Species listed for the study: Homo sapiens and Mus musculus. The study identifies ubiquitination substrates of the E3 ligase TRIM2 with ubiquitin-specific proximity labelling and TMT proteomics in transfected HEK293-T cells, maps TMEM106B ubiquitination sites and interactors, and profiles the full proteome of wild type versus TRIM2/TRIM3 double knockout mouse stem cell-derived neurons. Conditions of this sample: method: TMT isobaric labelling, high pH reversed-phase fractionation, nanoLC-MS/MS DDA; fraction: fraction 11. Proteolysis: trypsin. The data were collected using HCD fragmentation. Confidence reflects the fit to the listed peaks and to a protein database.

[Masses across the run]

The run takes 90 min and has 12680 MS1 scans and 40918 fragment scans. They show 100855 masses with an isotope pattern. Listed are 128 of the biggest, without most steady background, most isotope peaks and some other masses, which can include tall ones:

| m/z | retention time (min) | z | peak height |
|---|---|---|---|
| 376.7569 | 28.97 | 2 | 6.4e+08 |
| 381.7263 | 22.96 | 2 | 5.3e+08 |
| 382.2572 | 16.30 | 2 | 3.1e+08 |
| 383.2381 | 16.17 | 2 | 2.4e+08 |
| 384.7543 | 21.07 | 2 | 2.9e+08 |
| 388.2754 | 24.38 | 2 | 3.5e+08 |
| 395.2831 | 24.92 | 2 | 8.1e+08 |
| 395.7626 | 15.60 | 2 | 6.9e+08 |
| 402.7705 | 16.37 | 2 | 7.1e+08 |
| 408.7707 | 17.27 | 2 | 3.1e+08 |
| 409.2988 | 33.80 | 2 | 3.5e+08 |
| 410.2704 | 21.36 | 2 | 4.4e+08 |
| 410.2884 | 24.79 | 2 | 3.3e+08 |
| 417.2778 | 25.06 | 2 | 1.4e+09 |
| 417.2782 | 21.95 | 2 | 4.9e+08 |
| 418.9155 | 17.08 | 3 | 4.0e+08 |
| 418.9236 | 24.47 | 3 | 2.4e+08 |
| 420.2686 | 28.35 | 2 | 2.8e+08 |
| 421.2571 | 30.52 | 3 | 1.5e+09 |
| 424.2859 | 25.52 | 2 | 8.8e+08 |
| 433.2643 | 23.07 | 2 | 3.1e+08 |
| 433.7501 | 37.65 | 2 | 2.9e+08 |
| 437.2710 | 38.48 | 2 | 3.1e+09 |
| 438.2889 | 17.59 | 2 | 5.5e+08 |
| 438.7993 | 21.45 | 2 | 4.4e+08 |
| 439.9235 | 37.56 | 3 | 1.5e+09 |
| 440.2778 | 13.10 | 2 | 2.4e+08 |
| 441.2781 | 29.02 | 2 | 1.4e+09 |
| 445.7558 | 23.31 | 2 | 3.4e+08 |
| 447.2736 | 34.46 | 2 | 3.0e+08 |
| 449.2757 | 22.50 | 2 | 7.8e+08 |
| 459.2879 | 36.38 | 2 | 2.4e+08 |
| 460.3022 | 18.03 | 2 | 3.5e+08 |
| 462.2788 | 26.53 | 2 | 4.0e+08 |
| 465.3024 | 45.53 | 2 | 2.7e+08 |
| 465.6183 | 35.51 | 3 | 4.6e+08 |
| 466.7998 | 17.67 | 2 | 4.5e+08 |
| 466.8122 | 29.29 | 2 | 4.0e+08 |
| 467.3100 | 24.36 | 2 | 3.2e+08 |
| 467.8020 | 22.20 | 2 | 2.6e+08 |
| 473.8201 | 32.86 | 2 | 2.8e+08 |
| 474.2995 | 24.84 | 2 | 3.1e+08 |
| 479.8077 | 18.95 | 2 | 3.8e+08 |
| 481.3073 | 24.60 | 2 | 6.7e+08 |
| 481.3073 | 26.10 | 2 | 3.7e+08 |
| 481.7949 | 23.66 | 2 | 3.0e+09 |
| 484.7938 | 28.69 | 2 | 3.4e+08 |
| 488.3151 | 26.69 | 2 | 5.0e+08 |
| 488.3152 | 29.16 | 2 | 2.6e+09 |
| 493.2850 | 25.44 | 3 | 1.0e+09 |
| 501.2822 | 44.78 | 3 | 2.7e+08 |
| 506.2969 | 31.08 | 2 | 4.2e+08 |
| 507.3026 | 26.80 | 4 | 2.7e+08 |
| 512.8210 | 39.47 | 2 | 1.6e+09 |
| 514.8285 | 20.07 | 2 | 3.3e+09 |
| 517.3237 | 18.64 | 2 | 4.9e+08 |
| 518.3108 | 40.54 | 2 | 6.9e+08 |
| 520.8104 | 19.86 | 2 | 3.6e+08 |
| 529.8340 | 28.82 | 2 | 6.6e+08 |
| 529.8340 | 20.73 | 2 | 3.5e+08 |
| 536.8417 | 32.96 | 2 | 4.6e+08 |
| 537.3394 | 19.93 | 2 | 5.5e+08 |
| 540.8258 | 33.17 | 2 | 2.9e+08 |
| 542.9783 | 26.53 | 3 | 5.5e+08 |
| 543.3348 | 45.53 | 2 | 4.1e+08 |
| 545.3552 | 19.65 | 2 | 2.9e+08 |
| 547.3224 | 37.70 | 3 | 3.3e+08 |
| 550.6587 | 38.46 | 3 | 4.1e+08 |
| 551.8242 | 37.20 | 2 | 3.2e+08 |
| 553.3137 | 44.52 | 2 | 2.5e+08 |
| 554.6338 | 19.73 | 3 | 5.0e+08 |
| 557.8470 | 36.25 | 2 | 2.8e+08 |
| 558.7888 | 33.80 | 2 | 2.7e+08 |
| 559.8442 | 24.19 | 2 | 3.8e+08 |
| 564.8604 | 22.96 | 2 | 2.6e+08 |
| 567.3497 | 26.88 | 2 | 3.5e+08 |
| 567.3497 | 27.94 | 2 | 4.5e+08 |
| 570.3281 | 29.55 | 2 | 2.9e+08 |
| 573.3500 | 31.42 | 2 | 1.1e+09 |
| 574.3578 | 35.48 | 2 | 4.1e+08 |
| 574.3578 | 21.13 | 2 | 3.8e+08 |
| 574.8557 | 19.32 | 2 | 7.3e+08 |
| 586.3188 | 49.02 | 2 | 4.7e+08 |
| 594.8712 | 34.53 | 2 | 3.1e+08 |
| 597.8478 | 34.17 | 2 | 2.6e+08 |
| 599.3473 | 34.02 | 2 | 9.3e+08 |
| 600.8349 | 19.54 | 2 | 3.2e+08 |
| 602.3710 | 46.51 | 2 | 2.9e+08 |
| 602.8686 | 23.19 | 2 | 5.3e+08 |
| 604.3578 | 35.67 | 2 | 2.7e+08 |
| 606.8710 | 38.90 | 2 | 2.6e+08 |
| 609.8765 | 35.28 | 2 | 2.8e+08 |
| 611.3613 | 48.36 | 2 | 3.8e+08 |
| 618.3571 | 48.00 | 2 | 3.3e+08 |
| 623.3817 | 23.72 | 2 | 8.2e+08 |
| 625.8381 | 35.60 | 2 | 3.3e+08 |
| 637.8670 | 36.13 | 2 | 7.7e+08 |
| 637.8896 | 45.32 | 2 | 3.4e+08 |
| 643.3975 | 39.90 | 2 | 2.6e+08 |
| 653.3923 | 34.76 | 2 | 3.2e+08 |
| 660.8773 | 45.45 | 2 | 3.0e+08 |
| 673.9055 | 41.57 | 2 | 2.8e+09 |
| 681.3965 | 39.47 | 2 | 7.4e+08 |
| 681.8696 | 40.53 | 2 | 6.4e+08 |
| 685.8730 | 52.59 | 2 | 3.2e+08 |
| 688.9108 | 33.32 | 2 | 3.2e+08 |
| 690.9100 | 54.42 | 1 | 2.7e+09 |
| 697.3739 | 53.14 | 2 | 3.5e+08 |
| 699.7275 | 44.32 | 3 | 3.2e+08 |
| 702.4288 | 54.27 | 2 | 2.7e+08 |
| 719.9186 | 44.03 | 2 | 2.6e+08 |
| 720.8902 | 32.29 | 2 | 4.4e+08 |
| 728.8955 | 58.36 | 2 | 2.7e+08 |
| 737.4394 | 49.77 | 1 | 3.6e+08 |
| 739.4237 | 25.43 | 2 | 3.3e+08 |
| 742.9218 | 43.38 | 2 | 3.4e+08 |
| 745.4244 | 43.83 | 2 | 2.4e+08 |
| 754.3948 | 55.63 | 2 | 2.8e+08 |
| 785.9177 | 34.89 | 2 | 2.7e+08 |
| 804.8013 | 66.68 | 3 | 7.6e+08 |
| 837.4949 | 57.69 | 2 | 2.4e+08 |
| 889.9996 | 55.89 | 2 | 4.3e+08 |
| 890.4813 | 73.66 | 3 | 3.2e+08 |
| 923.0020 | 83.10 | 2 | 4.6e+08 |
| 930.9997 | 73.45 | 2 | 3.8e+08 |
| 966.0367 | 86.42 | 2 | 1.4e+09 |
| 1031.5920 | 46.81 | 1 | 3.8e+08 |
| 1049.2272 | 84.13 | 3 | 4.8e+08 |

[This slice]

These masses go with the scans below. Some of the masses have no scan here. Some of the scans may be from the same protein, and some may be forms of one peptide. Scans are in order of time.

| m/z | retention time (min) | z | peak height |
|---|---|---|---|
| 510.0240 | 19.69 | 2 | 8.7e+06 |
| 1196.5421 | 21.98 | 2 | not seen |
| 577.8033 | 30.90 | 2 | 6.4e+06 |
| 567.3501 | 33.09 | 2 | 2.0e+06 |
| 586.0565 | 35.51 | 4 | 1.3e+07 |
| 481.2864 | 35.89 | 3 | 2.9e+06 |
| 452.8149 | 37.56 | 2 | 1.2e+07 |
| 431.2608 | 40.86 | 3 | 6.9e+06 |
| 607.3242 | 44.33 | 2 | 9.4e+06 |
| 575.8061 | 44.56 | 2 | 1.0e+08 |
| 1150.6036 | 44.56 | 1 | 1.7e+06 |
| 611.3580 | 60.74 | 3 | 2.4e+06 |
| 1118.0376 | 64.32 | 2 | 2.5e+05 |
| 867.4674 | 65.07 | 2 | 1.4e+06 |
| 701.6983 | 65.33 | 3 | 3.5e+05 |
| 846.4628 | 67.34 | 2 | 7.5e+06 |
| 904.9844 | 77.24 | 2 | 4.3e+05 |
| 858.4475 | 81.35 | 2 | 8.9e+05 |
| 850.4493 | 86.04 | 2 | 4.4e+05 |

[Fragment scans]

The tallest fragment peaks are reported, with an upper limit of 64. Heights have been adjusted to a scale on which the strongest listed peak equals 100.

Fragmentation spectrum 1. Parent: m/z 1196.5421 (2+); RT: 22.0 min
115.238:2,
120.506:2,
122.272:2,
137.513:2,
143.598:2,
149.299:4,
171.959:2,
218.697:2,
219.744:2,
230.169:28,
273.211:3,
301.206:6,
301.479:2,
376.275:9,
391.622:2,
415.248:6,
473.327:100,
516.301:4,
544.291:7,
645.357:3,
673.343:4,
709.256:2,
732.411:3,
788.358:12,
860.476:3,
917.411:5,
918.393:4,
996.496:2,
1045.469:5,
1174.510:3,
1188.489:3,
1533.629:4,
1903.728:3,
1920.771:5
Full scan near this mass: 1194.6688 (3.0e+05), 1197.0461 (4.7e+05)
Candidate sequences:
1. (+229.16)-ANEEDEQEEGGDGASGDPK(+229.16) (confidence 0.99)
Explained peaks:
ion	m/z
intact tag	230.169
a1	273.211
b1	301.206
y1	376.275
b2	415.248
y2	473.327
a3	516.301
b3	544.291
b4	673.343
y5	732.411
b5	788.358
y7	860.476
b6	917.411
b7	1045.469
b8	1174.510

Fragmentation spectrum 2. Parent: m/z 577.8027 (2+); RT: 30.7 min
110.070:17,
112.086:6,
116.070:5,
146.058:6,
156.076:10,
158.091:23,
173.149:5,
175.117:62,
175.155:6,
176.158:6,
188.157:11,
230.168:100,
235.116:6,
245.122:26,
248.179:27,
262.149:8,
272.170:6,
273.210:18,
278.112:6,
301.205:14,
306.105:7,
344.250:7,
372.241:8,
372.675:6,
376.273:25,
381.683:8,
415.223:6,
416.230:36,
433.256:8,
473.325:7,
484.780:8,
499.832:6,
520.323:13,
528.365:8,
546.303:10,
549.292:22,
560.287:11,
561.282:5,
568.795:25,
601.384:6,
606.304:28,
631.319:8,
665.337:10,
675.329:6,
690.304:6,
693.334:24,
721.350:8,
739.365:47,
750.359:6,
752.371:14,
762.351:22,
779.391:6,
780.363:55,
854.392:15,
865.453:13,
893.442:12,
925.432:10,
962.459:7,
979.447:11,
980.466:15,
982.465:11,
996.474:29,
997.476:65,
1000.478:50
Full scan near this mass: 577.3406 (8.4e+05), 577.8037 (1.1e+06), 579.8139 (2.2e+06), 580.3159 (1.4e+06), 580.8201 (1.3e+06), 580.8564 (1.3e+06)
Candidate sequences:
1. (+229.16)-ADW(+3.99)SSLSR (confidence 0.90)
Explained peaks:
ion	m/z
immonium R-NH3	112.086
y1-NH3	158.091
y1	175.117
intact tag	230.168
y2-NH3	245.122
y2	262.149
a1	273.210
int W(+3.99)S	278.112
b1	301.205
int DW(+3.99)	306.105
b2	416.230
y5	549.292
precursor-H2O++	568.795
b3	606.304
a4	665.337
b4-H2O	675.329
b4	693.334
y6-H2O	721.350
y6	739.365
a5	752.371
b5-H2O	762.351
b5	780.363
y7	854.392
a6	865.453
b6	893.442
b7-H2O	962.459

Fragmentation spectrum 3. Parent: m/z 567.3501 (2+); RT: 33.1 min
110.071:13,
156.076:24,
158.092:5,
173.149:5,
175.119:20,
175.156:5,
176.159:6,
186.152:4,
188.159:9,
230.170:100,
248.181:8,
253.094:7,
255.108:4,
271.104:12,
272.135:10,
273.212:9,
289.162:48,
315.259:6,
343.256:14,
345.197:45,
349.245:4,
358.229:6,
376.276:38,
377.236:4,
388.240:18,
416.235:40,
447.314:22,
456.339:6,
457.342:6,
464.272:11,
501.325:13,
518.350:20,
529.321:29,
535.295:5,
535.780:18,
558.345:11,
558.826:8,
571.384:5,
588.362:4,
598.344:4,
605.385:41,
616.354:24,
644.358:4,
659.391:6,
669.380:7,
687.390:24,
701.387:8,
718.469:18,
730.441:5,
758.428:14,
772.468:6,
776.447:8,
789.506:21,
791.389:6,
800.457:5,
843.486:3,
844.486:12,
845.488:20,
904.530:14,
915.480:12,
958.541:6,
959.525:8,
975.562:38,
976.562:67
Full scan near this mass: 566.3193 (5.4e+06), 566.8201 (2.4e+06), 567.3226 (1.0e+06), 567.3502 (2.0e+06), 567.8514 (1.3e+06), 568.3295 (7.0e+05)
Candidate sequences:
1. (+229.16)-DALSAAK(+229.16) (confidence 0.99)
Explained peaks:
ion	m/z
intact tag	230.170
b1	345.197
y1	376.276
a2	388.240
b2	416.235
y2	447.314
a3	501.325
y3	518.350
b3	529.321
precursor-H2O++	558.345
y4-NH3	588.362
b4-H2O	598.344
y4	605.385
b4	616.354
a5	659.391
b5-H2O	669.380
b5	687.390
y5	718.469
b6	758.428
y6	789.506

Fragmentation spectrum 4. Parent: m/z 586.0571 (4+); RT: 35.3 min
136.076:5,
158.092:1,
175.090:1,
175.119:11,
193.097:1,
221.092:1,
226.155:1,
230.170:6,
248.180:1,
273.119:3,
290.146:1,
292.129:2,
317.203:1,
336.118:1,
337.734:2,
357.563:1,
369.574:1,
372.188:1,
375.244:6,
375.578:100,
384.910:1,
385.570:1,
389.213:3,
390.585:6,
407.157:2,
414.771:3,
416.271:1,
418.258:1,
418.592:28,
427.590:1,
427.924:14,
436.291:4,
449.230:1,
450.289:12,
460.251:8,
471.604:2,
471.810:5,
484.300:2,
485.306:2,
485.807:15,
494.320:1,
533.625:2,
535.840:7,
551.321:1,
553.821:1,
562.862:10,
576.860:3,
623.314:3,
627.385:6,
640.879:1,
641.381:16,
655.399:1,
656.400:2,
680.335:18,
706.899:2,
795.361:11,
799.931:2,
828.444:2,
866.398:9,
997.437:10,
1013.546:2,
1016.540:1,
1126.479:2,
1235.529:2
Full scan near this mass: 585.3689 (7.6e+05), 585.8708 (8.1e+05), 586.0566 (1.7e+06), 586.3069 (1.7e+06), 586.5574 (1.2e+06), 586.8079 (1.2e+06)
Candidate sequences: not identified

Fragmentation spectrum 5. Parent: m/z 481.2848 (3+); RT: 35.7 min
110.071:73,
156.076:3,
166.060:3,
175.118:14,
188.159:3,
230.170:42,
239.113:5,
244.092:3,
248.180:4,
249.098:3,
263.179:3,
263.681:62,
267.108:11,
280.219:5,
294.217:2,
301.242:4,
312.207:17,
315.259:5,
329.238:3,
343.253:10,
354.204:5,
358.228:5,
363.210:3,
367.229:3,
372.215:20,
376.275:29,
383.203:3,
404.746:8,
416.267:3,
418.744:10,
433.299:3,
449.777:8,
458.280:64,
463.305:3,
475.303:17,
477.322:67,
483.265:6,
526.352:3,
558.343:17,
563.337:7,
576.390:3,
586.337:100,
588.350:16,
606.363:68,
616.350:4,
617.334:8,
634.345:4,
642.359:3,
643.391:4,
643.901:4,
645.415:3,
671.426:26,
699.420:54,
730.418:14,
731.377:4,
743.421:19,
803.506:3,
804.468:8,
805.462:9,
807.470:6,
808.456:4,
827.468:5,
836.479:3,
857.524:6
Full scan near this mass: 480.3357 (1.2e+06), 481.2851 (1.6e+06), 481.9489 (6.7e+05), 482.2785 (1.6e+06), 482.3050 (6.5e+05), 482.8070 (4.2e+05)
Candidate sequences:
1. (+229.16)-LDQIHETK(+229.16) (confidence 0.99)
Explained peaks:
ion	m/z
immonium H	110.071
intact tag	230.170
int HE-CO	239.113
int DQ	244.092
int HE-H2O	249.098
int HE	267.108
a1	315.259
b1	343.253
y4-H2O++	363.210
y4++	372.215
y1	376.275
b5++	418.744
b2	458.280
y2	477.322
b6++	483.265
a3	558.343
b3	586.337
y3-H2O	588.350
y3	606.363
a4	671.426
b4	699.420
y4	743.421
b5	836.479

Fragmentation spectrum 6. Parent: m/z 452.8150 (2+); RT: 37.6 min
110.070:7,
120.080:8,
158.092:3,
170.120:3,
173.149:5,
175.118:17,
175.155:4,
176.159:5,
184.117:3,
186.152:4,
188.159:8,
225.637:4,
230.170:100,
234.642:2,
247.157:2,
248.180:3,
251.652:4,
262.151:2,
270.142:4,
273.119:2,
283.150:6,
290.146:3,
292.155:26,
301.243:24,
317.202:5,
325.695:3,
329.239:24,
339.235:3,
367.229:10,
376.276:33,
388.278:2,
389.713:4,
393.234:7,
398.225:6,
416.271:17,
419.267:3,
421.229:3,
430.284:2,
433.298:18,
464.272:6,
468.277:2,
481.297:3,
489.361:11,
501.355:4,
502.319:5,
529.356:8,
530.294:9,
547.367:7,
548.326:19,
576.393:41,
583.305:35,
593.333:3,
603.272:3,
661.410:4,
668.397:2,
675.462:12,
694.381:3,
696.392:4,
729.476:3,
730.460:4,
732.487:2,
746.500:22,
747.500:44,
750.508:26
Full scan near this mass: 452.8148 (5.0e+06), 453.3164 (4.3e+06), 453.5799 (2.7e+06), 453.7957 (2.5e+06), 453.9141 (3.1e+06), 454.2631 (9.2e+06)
Candidate sequences: none found

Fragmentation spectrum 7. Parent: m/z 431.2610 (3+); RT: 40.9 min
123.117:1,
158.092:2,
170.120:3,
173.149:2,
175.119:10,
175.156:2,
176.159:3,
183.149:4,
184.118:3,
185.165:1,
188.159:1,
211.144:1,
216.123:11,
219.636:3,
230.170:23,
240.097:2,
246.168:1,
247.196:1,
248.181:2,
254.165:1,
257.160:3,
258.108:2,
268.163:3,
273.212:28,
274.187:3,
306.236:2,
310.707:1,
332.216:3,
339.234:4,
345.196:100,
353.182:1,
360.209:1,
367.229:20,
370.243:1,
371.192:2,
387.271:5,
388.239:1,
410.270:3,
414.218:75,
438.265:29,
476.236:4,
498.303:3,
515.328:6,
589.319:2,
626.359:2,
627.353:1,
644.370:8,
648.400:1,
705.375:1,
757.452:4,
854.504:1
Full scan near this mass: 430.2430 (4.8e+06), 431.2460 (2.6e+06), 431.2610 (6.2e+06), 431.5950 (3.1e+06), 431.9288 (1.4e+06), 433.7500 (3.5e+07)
Candidate sequences:
1. (+229.16)-HAPLEQLVR (confidence 0.99)
Explained peaks:
ion	m/z
y1-NH3	158.092
y1	175.119
b1++	184.118
b2++	219.636
intact tag	230.170
y2-NH3	257.160
b3++	268.163
y2	274.187
a1	339.234
int LEQ-H2O	353.182
b1	367.229
y3-NH3	370.243
int LEQ	371.192
y3	387.271
a2	410.270
b2	438.265
y4-NH3	498.303
y4	515.328
y5-H2O	626.359
y5	644.370
b4	648.400
y6	757.452
y7	854.504

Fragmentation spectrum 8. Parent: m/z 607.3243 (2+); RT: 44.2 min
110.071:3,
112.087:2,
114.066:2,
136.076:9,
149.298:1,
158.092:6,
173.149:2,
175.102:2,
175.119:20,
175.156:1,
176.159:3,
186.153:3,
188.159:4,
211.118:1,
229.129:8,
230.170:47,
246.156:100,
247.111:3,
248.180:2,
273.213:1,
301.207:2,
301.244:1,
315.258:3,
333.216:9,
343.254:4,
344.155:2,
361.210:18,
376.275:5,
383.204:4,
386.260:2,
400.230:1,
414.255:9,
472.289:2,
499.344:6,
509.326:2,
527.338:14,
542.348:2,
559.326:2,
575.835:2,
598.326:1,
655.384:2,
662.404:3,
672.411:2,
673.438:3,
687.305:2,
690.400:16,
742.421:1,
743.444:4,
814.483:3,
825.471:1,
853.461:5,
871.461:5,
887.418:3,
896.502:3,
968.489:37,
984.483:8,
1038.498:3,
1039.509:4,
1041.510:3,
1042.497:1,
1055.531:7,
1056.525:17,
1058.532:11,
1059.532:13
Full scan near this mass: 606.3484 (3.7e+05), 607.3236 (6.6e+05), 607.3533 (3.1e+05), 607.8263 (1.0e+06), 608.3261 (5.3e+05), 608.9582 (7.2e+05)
Candidate sequences:
1. (+229.16)-PSLYYDAR (confidence 0.99)
Explained peaks:
ion	m/z
immonium R-NH3	112.087
immonium Y	136.076
y1-NH3	158.092
y1	175.119
y2-NH3	229.129
intact tag	230.170
y2	246.156
y5++	344.155
a2	386.260
b2	414.255
a3	499.344
b3-H2O	509.326
b3	527.338
precursor-H2O++	598.326
a4	662.404
y5	687.305
b4	690.400
a5	825.471
b5	853.461
y7	887.418
b6	968.489
b7	1039.509

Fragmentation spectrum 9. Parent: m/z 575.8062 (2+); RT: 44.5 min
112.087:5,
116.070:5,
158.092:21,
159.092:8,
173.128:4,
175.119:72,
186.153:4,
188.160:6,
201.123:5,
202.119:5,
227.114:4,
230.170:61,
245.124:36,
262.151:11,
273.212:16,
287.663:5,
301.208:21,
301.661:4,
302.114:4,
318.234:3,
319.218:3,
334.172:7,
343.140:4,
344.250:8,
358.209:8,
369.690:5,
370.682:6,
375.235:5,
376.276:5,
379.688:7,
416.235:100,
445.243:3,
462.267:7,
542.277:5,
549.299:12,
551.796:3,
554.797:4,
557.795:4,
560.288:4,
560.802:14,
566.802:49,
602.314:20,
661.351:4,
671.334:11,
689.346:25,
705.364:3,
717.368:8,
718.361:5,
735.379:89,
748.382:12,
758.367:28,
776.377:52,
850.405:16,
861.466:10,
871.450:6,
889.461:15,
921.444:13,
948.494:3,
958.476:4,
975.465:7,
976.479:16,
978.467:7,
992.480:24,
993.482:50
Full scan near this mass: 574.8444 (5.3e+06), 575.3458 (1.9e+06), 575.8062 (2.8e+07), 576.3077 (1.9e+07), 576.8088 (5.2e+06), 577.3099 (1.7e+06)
Compared with scan 2, this peptide measures about 3.99 Da lighter. The peaks in common include that scan's b1, b2, y1, y2 and y5. Shifted by that mass: that scan's b3 to 602.314, b4 to 689.346, b5 to 776.377, b6 to 889.461, y6 to 735.379.
Candidate sequences:
1. (+229.16)-ADWSSLSR (confidence 0.99)
Explained peaks:
ion	m/z
immonium R-NH3	112.087
y1-NH3	158.092
immonium W	159.092
int SL-CO	173.128
y1	175.119
int SL	201.123
intact tag	230.170
y2-NH3	245.124
y2	262.151
a1	273.212
b1	301.208
int DW	302.114
y3-NH3	358.209
y3	375.235
b2	416.235
y4-NH3	445.243
y4	462.267
y5	549.299
precursor-H2O++	566.802
b3	602.314
a4	661.351
b4-H2O	671.334
b4	689.346
y6-H2O	717.368
y6	735.379
a5	748.382
b5-H2O	758.367
b5	776.377
y7	850.405
a6	861.466
b6-H2O	871.450
b6	889.461
b7-H2O	958.476

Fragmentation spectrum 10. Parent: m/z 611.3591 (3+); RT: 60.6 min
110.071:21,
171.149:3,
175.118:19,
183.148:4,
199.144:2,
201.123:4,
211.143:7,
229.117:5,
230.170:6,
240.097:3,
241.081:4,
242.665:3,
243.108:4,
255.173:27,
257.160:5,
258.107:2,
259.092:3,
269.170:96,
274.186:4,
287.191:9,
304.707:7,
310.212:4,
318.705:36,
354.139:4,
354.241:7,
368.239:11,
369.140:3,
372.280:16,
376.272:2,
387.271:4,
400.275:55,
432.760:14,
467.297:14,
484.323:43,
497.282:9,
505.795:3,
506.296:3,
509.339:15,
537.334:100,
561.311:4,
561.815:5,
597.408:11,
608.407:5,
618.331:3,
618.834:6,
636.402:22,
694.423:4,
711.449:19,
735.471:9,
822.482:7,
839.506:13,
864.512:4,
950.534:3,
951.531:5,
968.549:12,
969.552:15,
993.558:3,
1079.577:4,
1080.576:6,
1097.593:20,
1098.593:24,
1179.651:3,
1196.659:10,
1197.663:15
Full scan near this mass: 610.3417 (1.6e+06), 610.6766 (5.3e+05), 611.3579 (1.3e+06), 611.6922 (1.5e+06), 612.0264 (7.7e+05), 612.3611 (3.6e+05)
Candidate sequences:
1. (+229.16)-GIHVVEEQNLPLVR (confidence 0.99)
Explained peaks:
ion	m/z
immonium H	110.071
int VV-CO	171.149
y1	175.118
int LP-CO	183.148
int VV	199.144
int VE-CO	201.123
int LP	211.143
int VE	229.117
intact tag	230.170
int EQ-H2O	240.097
int EE-H2O	241.081
y4++	242.665
int QN	243.108
y2-NH3	257.160
int EQ	258.107
int EE	259.092
b3++	269.170
y2	274.186
b1	287.191
int PLV	310.212
b4++	318.705
b5++	368.239
a2	372.280
y3	387.271
b2	400.275
b6++	432.760
y4-NH3	467.297
y4	484.323
b7++	497.282
a3	509.339
b3	537.334
b8++	561.311
b8++ isotope	561.815
y5	597.408
a4	608.407
b9++	618.331
b4	636.402
y6-NH3	694.423
y6	711.449
b5	735.471
y7-NH3	822.482
y7	839.506
b6	864.512
y8-H2O	950.534
y8-NH3	951.531
y8	968.549
y8 isotope	969.552
b7	993.558
y9-H2O	1079.577
y9-NH3	1080.576
y9	1097.593
y9 isotope	1098.593
y10	1196.659
y10 isotope	1197.663

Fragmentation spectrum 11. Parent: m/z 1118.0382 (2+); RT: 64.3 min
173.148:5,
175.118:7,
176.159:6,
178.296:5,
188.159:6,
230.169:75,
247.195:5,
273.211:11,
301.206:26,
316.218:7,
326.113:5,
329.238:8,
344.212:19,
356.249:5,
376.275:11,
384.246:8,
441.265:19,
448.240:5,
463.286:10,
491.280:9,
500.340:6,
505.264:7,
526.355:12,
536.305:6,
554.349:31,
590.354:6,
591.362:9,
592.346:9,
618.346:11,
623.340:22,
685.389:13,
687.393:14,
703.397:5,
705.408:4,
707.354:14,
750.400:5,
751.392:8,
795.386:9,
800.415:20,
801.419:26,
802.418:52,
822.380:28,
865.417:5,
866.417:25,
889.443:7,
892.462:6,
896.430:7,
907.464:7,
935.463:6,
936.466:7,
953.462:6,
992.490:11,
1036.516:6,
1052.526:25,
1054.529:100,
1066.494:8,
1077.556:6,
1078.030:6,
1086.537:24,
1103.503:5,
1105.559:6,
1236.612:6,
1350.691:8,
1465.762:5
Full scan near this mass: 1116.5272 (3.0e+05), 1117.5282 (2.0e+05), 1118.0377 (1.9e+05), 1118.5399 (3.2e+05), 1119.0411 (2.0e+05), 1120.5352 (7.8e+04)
Candidate sequences:
1. (+229.16)-NFTDDLGLSM(+15.99)TGDSC(+57.02)K(+229.16) (confidence 0.99)
Explained peaks:
ion	m/z
intact tag	230.169
a1	316.218
b1	344.212
y1	376.275
a2	463.286
b2	491.280
y2	536.305
y3	623.340
b4	707.354
y5	795.386
b5	822.380
y6	896.430
a6	907.464
b6	935.463
b7	992.490
y8-CH4SO	1066.494
b8	1105.559
y10-CH4SO	1236.612

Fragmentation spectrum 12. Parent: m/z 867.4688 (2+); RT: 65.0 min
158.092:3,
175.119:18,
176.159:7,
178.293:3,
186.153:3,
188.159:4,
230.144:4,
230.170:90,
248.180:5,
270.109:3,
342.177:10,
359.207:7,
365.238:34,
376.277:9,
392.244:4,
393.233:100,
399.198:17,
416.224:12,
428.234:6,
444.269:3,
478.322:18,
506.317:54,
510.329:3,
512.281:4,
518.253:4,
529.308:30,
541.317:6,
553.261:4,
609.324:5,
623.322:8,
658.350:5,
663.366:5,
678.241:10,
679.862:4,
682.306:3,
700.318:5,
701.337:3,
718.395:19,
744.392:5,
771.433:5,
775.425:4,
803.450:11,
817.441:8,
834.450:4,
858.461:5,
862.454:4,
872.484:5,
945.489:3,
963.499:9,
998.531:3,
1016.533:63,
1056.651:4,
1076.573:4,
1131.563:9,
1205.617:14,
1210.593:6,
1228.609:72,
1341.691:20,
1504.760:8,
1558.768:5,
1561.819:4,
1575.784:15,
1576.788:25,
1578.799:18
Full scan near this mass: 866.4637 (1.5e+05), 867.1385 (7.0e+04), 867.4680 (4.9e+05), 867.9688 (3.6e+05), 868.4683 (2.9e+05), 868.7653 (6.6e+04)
Candidate sequences:
1. (+229.16)-YLPDGSTIEIGPSR (confidence 0.99)
Explained peaks:
ion	m/z
y1-NH3	158.092
y1	175.119
intact tag	230.170
int PDG	270.109
y3-NH3	342.177
y3	359.207
a1	365.238
b1	393.233
y4-NH3	399.198
y4	416.224
y8-NH3++	428.234
a2	478.322
b2	506.317
y5-NH3	512.281
y5	529.308
y6	658.350
b4	718.395
y7	771.433
b5	775.425
a6	834.450
precursor-H2O++	858.461
b6	862.454
y8	872.484
b7-H2O	945.489
b7	963.499
y10-H2O	998.531
y10	1016.533
b8	1076.573
y11	1131.563
b9	1205.617
y12-H2O	1210.593
y12	1228.609
y13	1341.691

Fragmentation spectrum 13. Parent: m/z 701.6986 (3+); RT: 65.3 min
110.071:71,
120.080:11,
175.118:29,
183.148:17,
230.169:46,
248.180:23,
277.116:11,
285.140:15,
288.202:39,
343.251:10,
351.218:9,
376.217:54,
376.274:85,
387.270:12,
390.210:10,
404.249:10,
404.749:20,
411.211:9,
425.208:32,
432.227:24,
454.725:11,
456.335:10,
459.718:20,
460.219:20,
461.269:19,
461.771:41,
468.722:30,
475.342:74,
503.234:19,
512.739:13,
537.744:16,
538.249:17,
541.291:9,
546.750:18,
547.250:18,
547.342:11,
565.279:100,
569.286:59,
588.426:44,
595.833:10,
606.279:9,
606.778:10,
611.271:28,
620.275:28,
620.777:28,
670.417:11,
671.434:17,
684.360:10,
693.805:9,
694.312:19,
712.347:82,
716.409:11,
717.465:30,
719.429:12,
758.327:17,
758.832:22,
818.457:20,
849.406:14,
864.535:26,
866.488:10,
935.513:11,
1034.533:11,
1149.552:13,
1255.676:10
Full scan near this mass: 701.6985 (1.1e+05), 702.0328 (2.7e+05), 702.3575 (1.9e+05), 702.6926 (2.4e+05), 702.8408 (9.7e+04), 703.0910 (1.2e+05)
Candidate sequences:
1. (+229.16)-GYDFHSSSEFEIVK(+229.16) (confidence 0.99)
Explained peaks:
ion	m/z
immonium H	110.071
immonium F	120.080
intact tag	230.169
int EF	277.116
y1	376.274
b5++	425.208
b6-H2O++	459.718
b6-H2O++ isotope	460.219
b6++	468.722
y2	475.342
b7-H2O++	503.234
b8-H2O++	546.750
b8-H2O++ isotope	547.250
b3	565.279
y3	588.426
b9-H2O++	611.271
b9++	620.275
b9++ isotope	620.777
b10++	693.805
b4	712.347
y4	717.465
b11++	758.327
b11++ isotope	758.832
b5	849.406
y5	864.535

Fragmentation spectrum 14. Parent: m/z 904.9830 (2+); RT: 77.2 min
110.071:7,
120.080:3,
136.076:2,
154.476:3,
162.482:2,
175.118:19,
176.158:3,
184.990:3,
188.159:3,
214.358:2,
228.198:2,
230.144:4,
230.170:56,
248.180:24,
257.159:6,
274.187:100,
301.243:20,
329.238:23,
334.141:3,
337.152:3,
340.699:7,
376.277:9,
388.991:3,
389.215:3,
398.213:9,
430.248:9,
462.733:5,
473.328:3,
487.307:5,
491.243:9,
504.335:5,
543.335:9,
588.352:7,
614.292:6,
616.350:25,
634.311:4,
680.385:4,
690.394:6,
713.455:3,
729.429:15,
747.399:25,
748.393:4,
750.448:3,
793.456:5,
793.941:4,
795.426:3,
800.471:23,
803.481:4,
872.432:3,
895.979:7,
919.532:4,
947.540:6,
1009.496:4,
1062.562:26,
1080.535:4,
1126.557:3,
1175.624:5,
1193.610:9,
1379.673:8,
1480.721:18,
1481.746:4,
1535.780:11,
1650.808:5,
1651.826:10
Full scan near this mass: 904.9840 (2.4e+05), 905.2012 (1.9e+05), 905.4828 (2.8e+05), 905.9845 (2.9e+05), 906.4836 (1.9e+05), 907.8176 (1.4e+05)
Candidate sequences:
1. (+229.16)-VTGELAFDISSADVR (confidence 0.99)
Explained peaks:
ion	m/z
immonium F	120.080
y1	175.118
intact tag	230.170
y2-NH3	257.159
y2	274.187
a1	301.243
b1	329.238
int AFD	334.141
y3	389.215
b3	487.307
a4	588.352
b4	616.350
y6	634.311
b5	729.429
y7	747.399
b6	800.471
precursor-H2O++	895.979
b7	947.540
y9	1009.496
b8	1062.562
y10	1080.535
y11	1193.610
y13	1379.673
y14	1480.721
b13	1535.780

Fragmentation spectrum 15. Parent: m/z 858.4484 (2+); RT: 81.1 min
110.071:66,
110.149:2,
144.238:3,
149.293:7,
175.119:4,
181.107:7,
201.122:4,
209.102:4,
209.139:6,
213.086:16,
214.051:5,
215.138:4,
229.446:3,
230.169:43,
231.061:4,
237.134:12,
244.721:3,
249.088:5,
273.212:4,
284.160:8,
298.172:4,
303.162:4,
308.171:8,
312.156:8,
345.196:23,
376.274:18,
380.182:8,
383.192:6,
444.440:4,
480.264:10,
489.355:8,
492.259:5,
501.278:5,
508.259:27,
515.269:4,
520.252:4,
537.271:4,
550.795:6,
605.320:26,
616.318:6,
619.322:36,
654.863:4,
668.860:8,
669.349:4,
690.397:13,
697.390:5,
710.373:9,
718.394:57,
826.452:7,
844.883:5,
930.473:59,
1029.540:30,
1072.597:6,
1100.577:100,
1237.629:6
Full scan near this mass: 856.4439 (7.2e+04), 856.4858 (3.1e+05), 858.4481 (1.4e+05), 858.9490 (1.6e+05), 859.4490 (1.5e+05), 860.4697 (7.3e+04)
Candidate sequences:
1. (+229.16)-DYPLPDVAHVTM(+15.99)L (confidence 0.99)
Explained peaks:
ion	m/z
immonium H	110.071
int AH-CO	181.107
int VT	201.122
int AH	209.102
int HV-CO	209.139
int PD	213.086
y2-CH4SO	215.138
intact tag	230.169
int HV	237.134
int TM(+15.99)	249.088
int VAH	308.171
int PDV	312.156
b1	345.196
y3	380.182
int PDVA	383.192
a2	480.264
b2	508.259
int PDVAH	520.252
b9++	619.322
b10++	668.860
a4	690.397
b11-H2O++	710.373
b4	718.394
b6	930.473
b7	1029.540
b8	1100.577
b9	1237.629

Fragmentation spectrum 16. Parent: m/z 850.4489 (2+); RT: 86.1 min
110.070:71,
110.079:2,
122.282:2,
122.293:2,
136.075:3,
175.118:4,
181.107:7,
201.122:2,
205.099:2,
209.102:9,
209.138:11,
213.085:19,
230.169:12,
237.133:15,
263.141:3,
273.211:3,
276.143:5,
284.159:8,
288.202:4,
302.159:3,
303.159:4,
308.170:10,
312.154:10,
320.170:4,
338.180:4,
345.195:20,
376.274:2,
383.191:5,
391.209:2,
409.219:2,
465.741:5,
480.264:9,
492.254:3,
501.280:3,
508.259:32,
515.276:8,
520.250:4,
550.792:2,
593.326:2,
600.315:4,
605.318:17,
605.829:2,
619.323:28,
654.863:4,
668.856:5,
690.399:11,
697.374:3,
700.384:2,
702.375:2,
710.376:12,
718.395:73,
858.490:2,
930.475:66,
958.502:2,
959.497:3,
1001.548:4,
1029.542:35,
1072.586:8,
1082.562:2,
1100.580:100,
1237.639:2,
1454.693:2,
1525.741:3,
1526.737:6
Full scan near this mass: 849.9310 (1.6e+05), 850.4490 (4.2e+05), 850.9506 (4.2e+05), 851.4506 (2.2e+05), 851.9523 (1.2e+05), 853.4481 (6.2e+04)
Relative to scan 15, this peptide measures about 16.00 Da lighter. Shared peaks include that scan's b2, b4, b6, b7, b8, b9, b9++ and b10++.
Candidate sequences:
1. (+229.16)-DYPLPDVAHVTML (confidence 0.99)
Explained peaks:
ion	m/z
immonium H	110.070
immonium Y	136.075
int AH-CO	181.107
int VT	201.122
int AH	209.102
int HV-CO	209.138
int PD	213.085
intact tag	230.169
int HV	237.133
y2	263.141
int VAH	308.170
int PDV	312.154
int HVT-H2O	320.170
int HVT	338.180
b1	345.195
int PDVA	383.191
int AHVT	409.219
a2	480.264
b2	508.259
int PDVAH	520.250
int PLPDVA	593.326
y5	600.315
b3	605.318
b9++	619.323
b10++	668.856
a4	690.399
b4-H2O	700.384
b11-H2O++	710.376
b4	718.395
b6	930.475
a7	1001.548
b7	1029.542
a8	1072.586
b8-H2O	1082.562
b8	1100.580
b9	1237.639

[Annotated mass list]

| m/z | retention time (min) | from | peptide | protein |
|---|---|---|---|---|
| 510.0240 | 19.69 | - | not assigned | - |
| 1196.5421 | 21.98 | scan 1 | (+229.16)-ANEEDEQEEGGDGASGDPK(+229.16) | Pdap1 |
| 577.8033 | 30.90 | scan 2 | (+229.16)-ADW(+3.99)SSLSR | Cox4i1 |
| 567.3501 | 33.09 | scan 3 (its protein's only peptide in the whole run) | (+229.16)-DALSAAK(+229.16) | Ints15 (rests on one peptide) |
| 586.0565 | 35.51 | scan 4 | not assigned | - |
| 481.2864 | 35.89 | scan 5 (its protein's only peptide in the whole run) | (+229.16)-LDQIHETK(+229.16) | Rabl3 (rests on one peptide) |
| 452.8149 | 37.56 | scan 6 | not assigned | - |
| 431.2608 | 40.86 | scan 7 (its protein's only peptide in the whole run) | (+229.16)-HAPLEQLVR | Numbl (rests on one peptide) |
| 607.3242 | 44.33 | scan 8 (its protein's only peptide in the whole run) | (+229.16)-PSLYYDAR | Ndufb5 (rests on one peptide) |
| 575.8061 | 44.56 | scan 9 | (+229.16)-ADWSSLSR | Cox4i1 |
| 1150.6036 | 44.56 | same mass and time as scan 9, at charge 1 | (+229.16)-ADWSSLSR | Cox4i1 |
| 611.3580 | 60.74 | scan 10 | (+229.16)-GIHVVEEQNLPLVR | Tp53bp1 |
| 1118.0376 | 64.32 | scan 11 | (+229.16)-NFTDDLGLSM(+15.99)TGDSC(+57.02)K(+229.16) | Tp53bp1 |
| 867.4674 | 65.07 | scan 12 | (+229.16)-YLPDGSTIEIGPSR | Actr1a |
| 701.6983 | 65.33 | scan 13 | (+229.16)-GYDFHSSSEFEIVK(+229.16) | Actr1a |
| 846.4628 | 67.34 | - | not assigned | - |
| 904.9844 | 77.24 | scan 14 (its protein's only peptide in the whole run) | (+229.16)-VTGELAFDISSADVR | Ncapg2 (rests on one peptide) |
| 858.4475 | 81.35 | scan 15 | (+229.16)-DYPLPDVAHVTM(+15.99)L | Cox4i1 |
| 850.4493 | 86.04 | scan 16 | (+229.16)-DYPLPDVAHVTML | Cox4i1 |

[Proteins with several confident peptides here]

- Scans 2, 9, 15 and 16: 2 peptides of Cytochrome c oxidase subunit 4 isoform 1, mitochondrial (Cox4i1, P19783). These scans cover residues 43-55 and 68-75 of its 169 residues.
- Scans 10 and 11: 2 peptides of TP53-binding protein 1 (Tp53bp1, P70399). These scans cover residues 248-261 and 499-514 of its 1969 residues.
- Scans 12 and 13: 2 peptides of Alpha-centractin (Actr1a, P61164). These scans cover residues 202-215 and 242-255 of its 376 residues.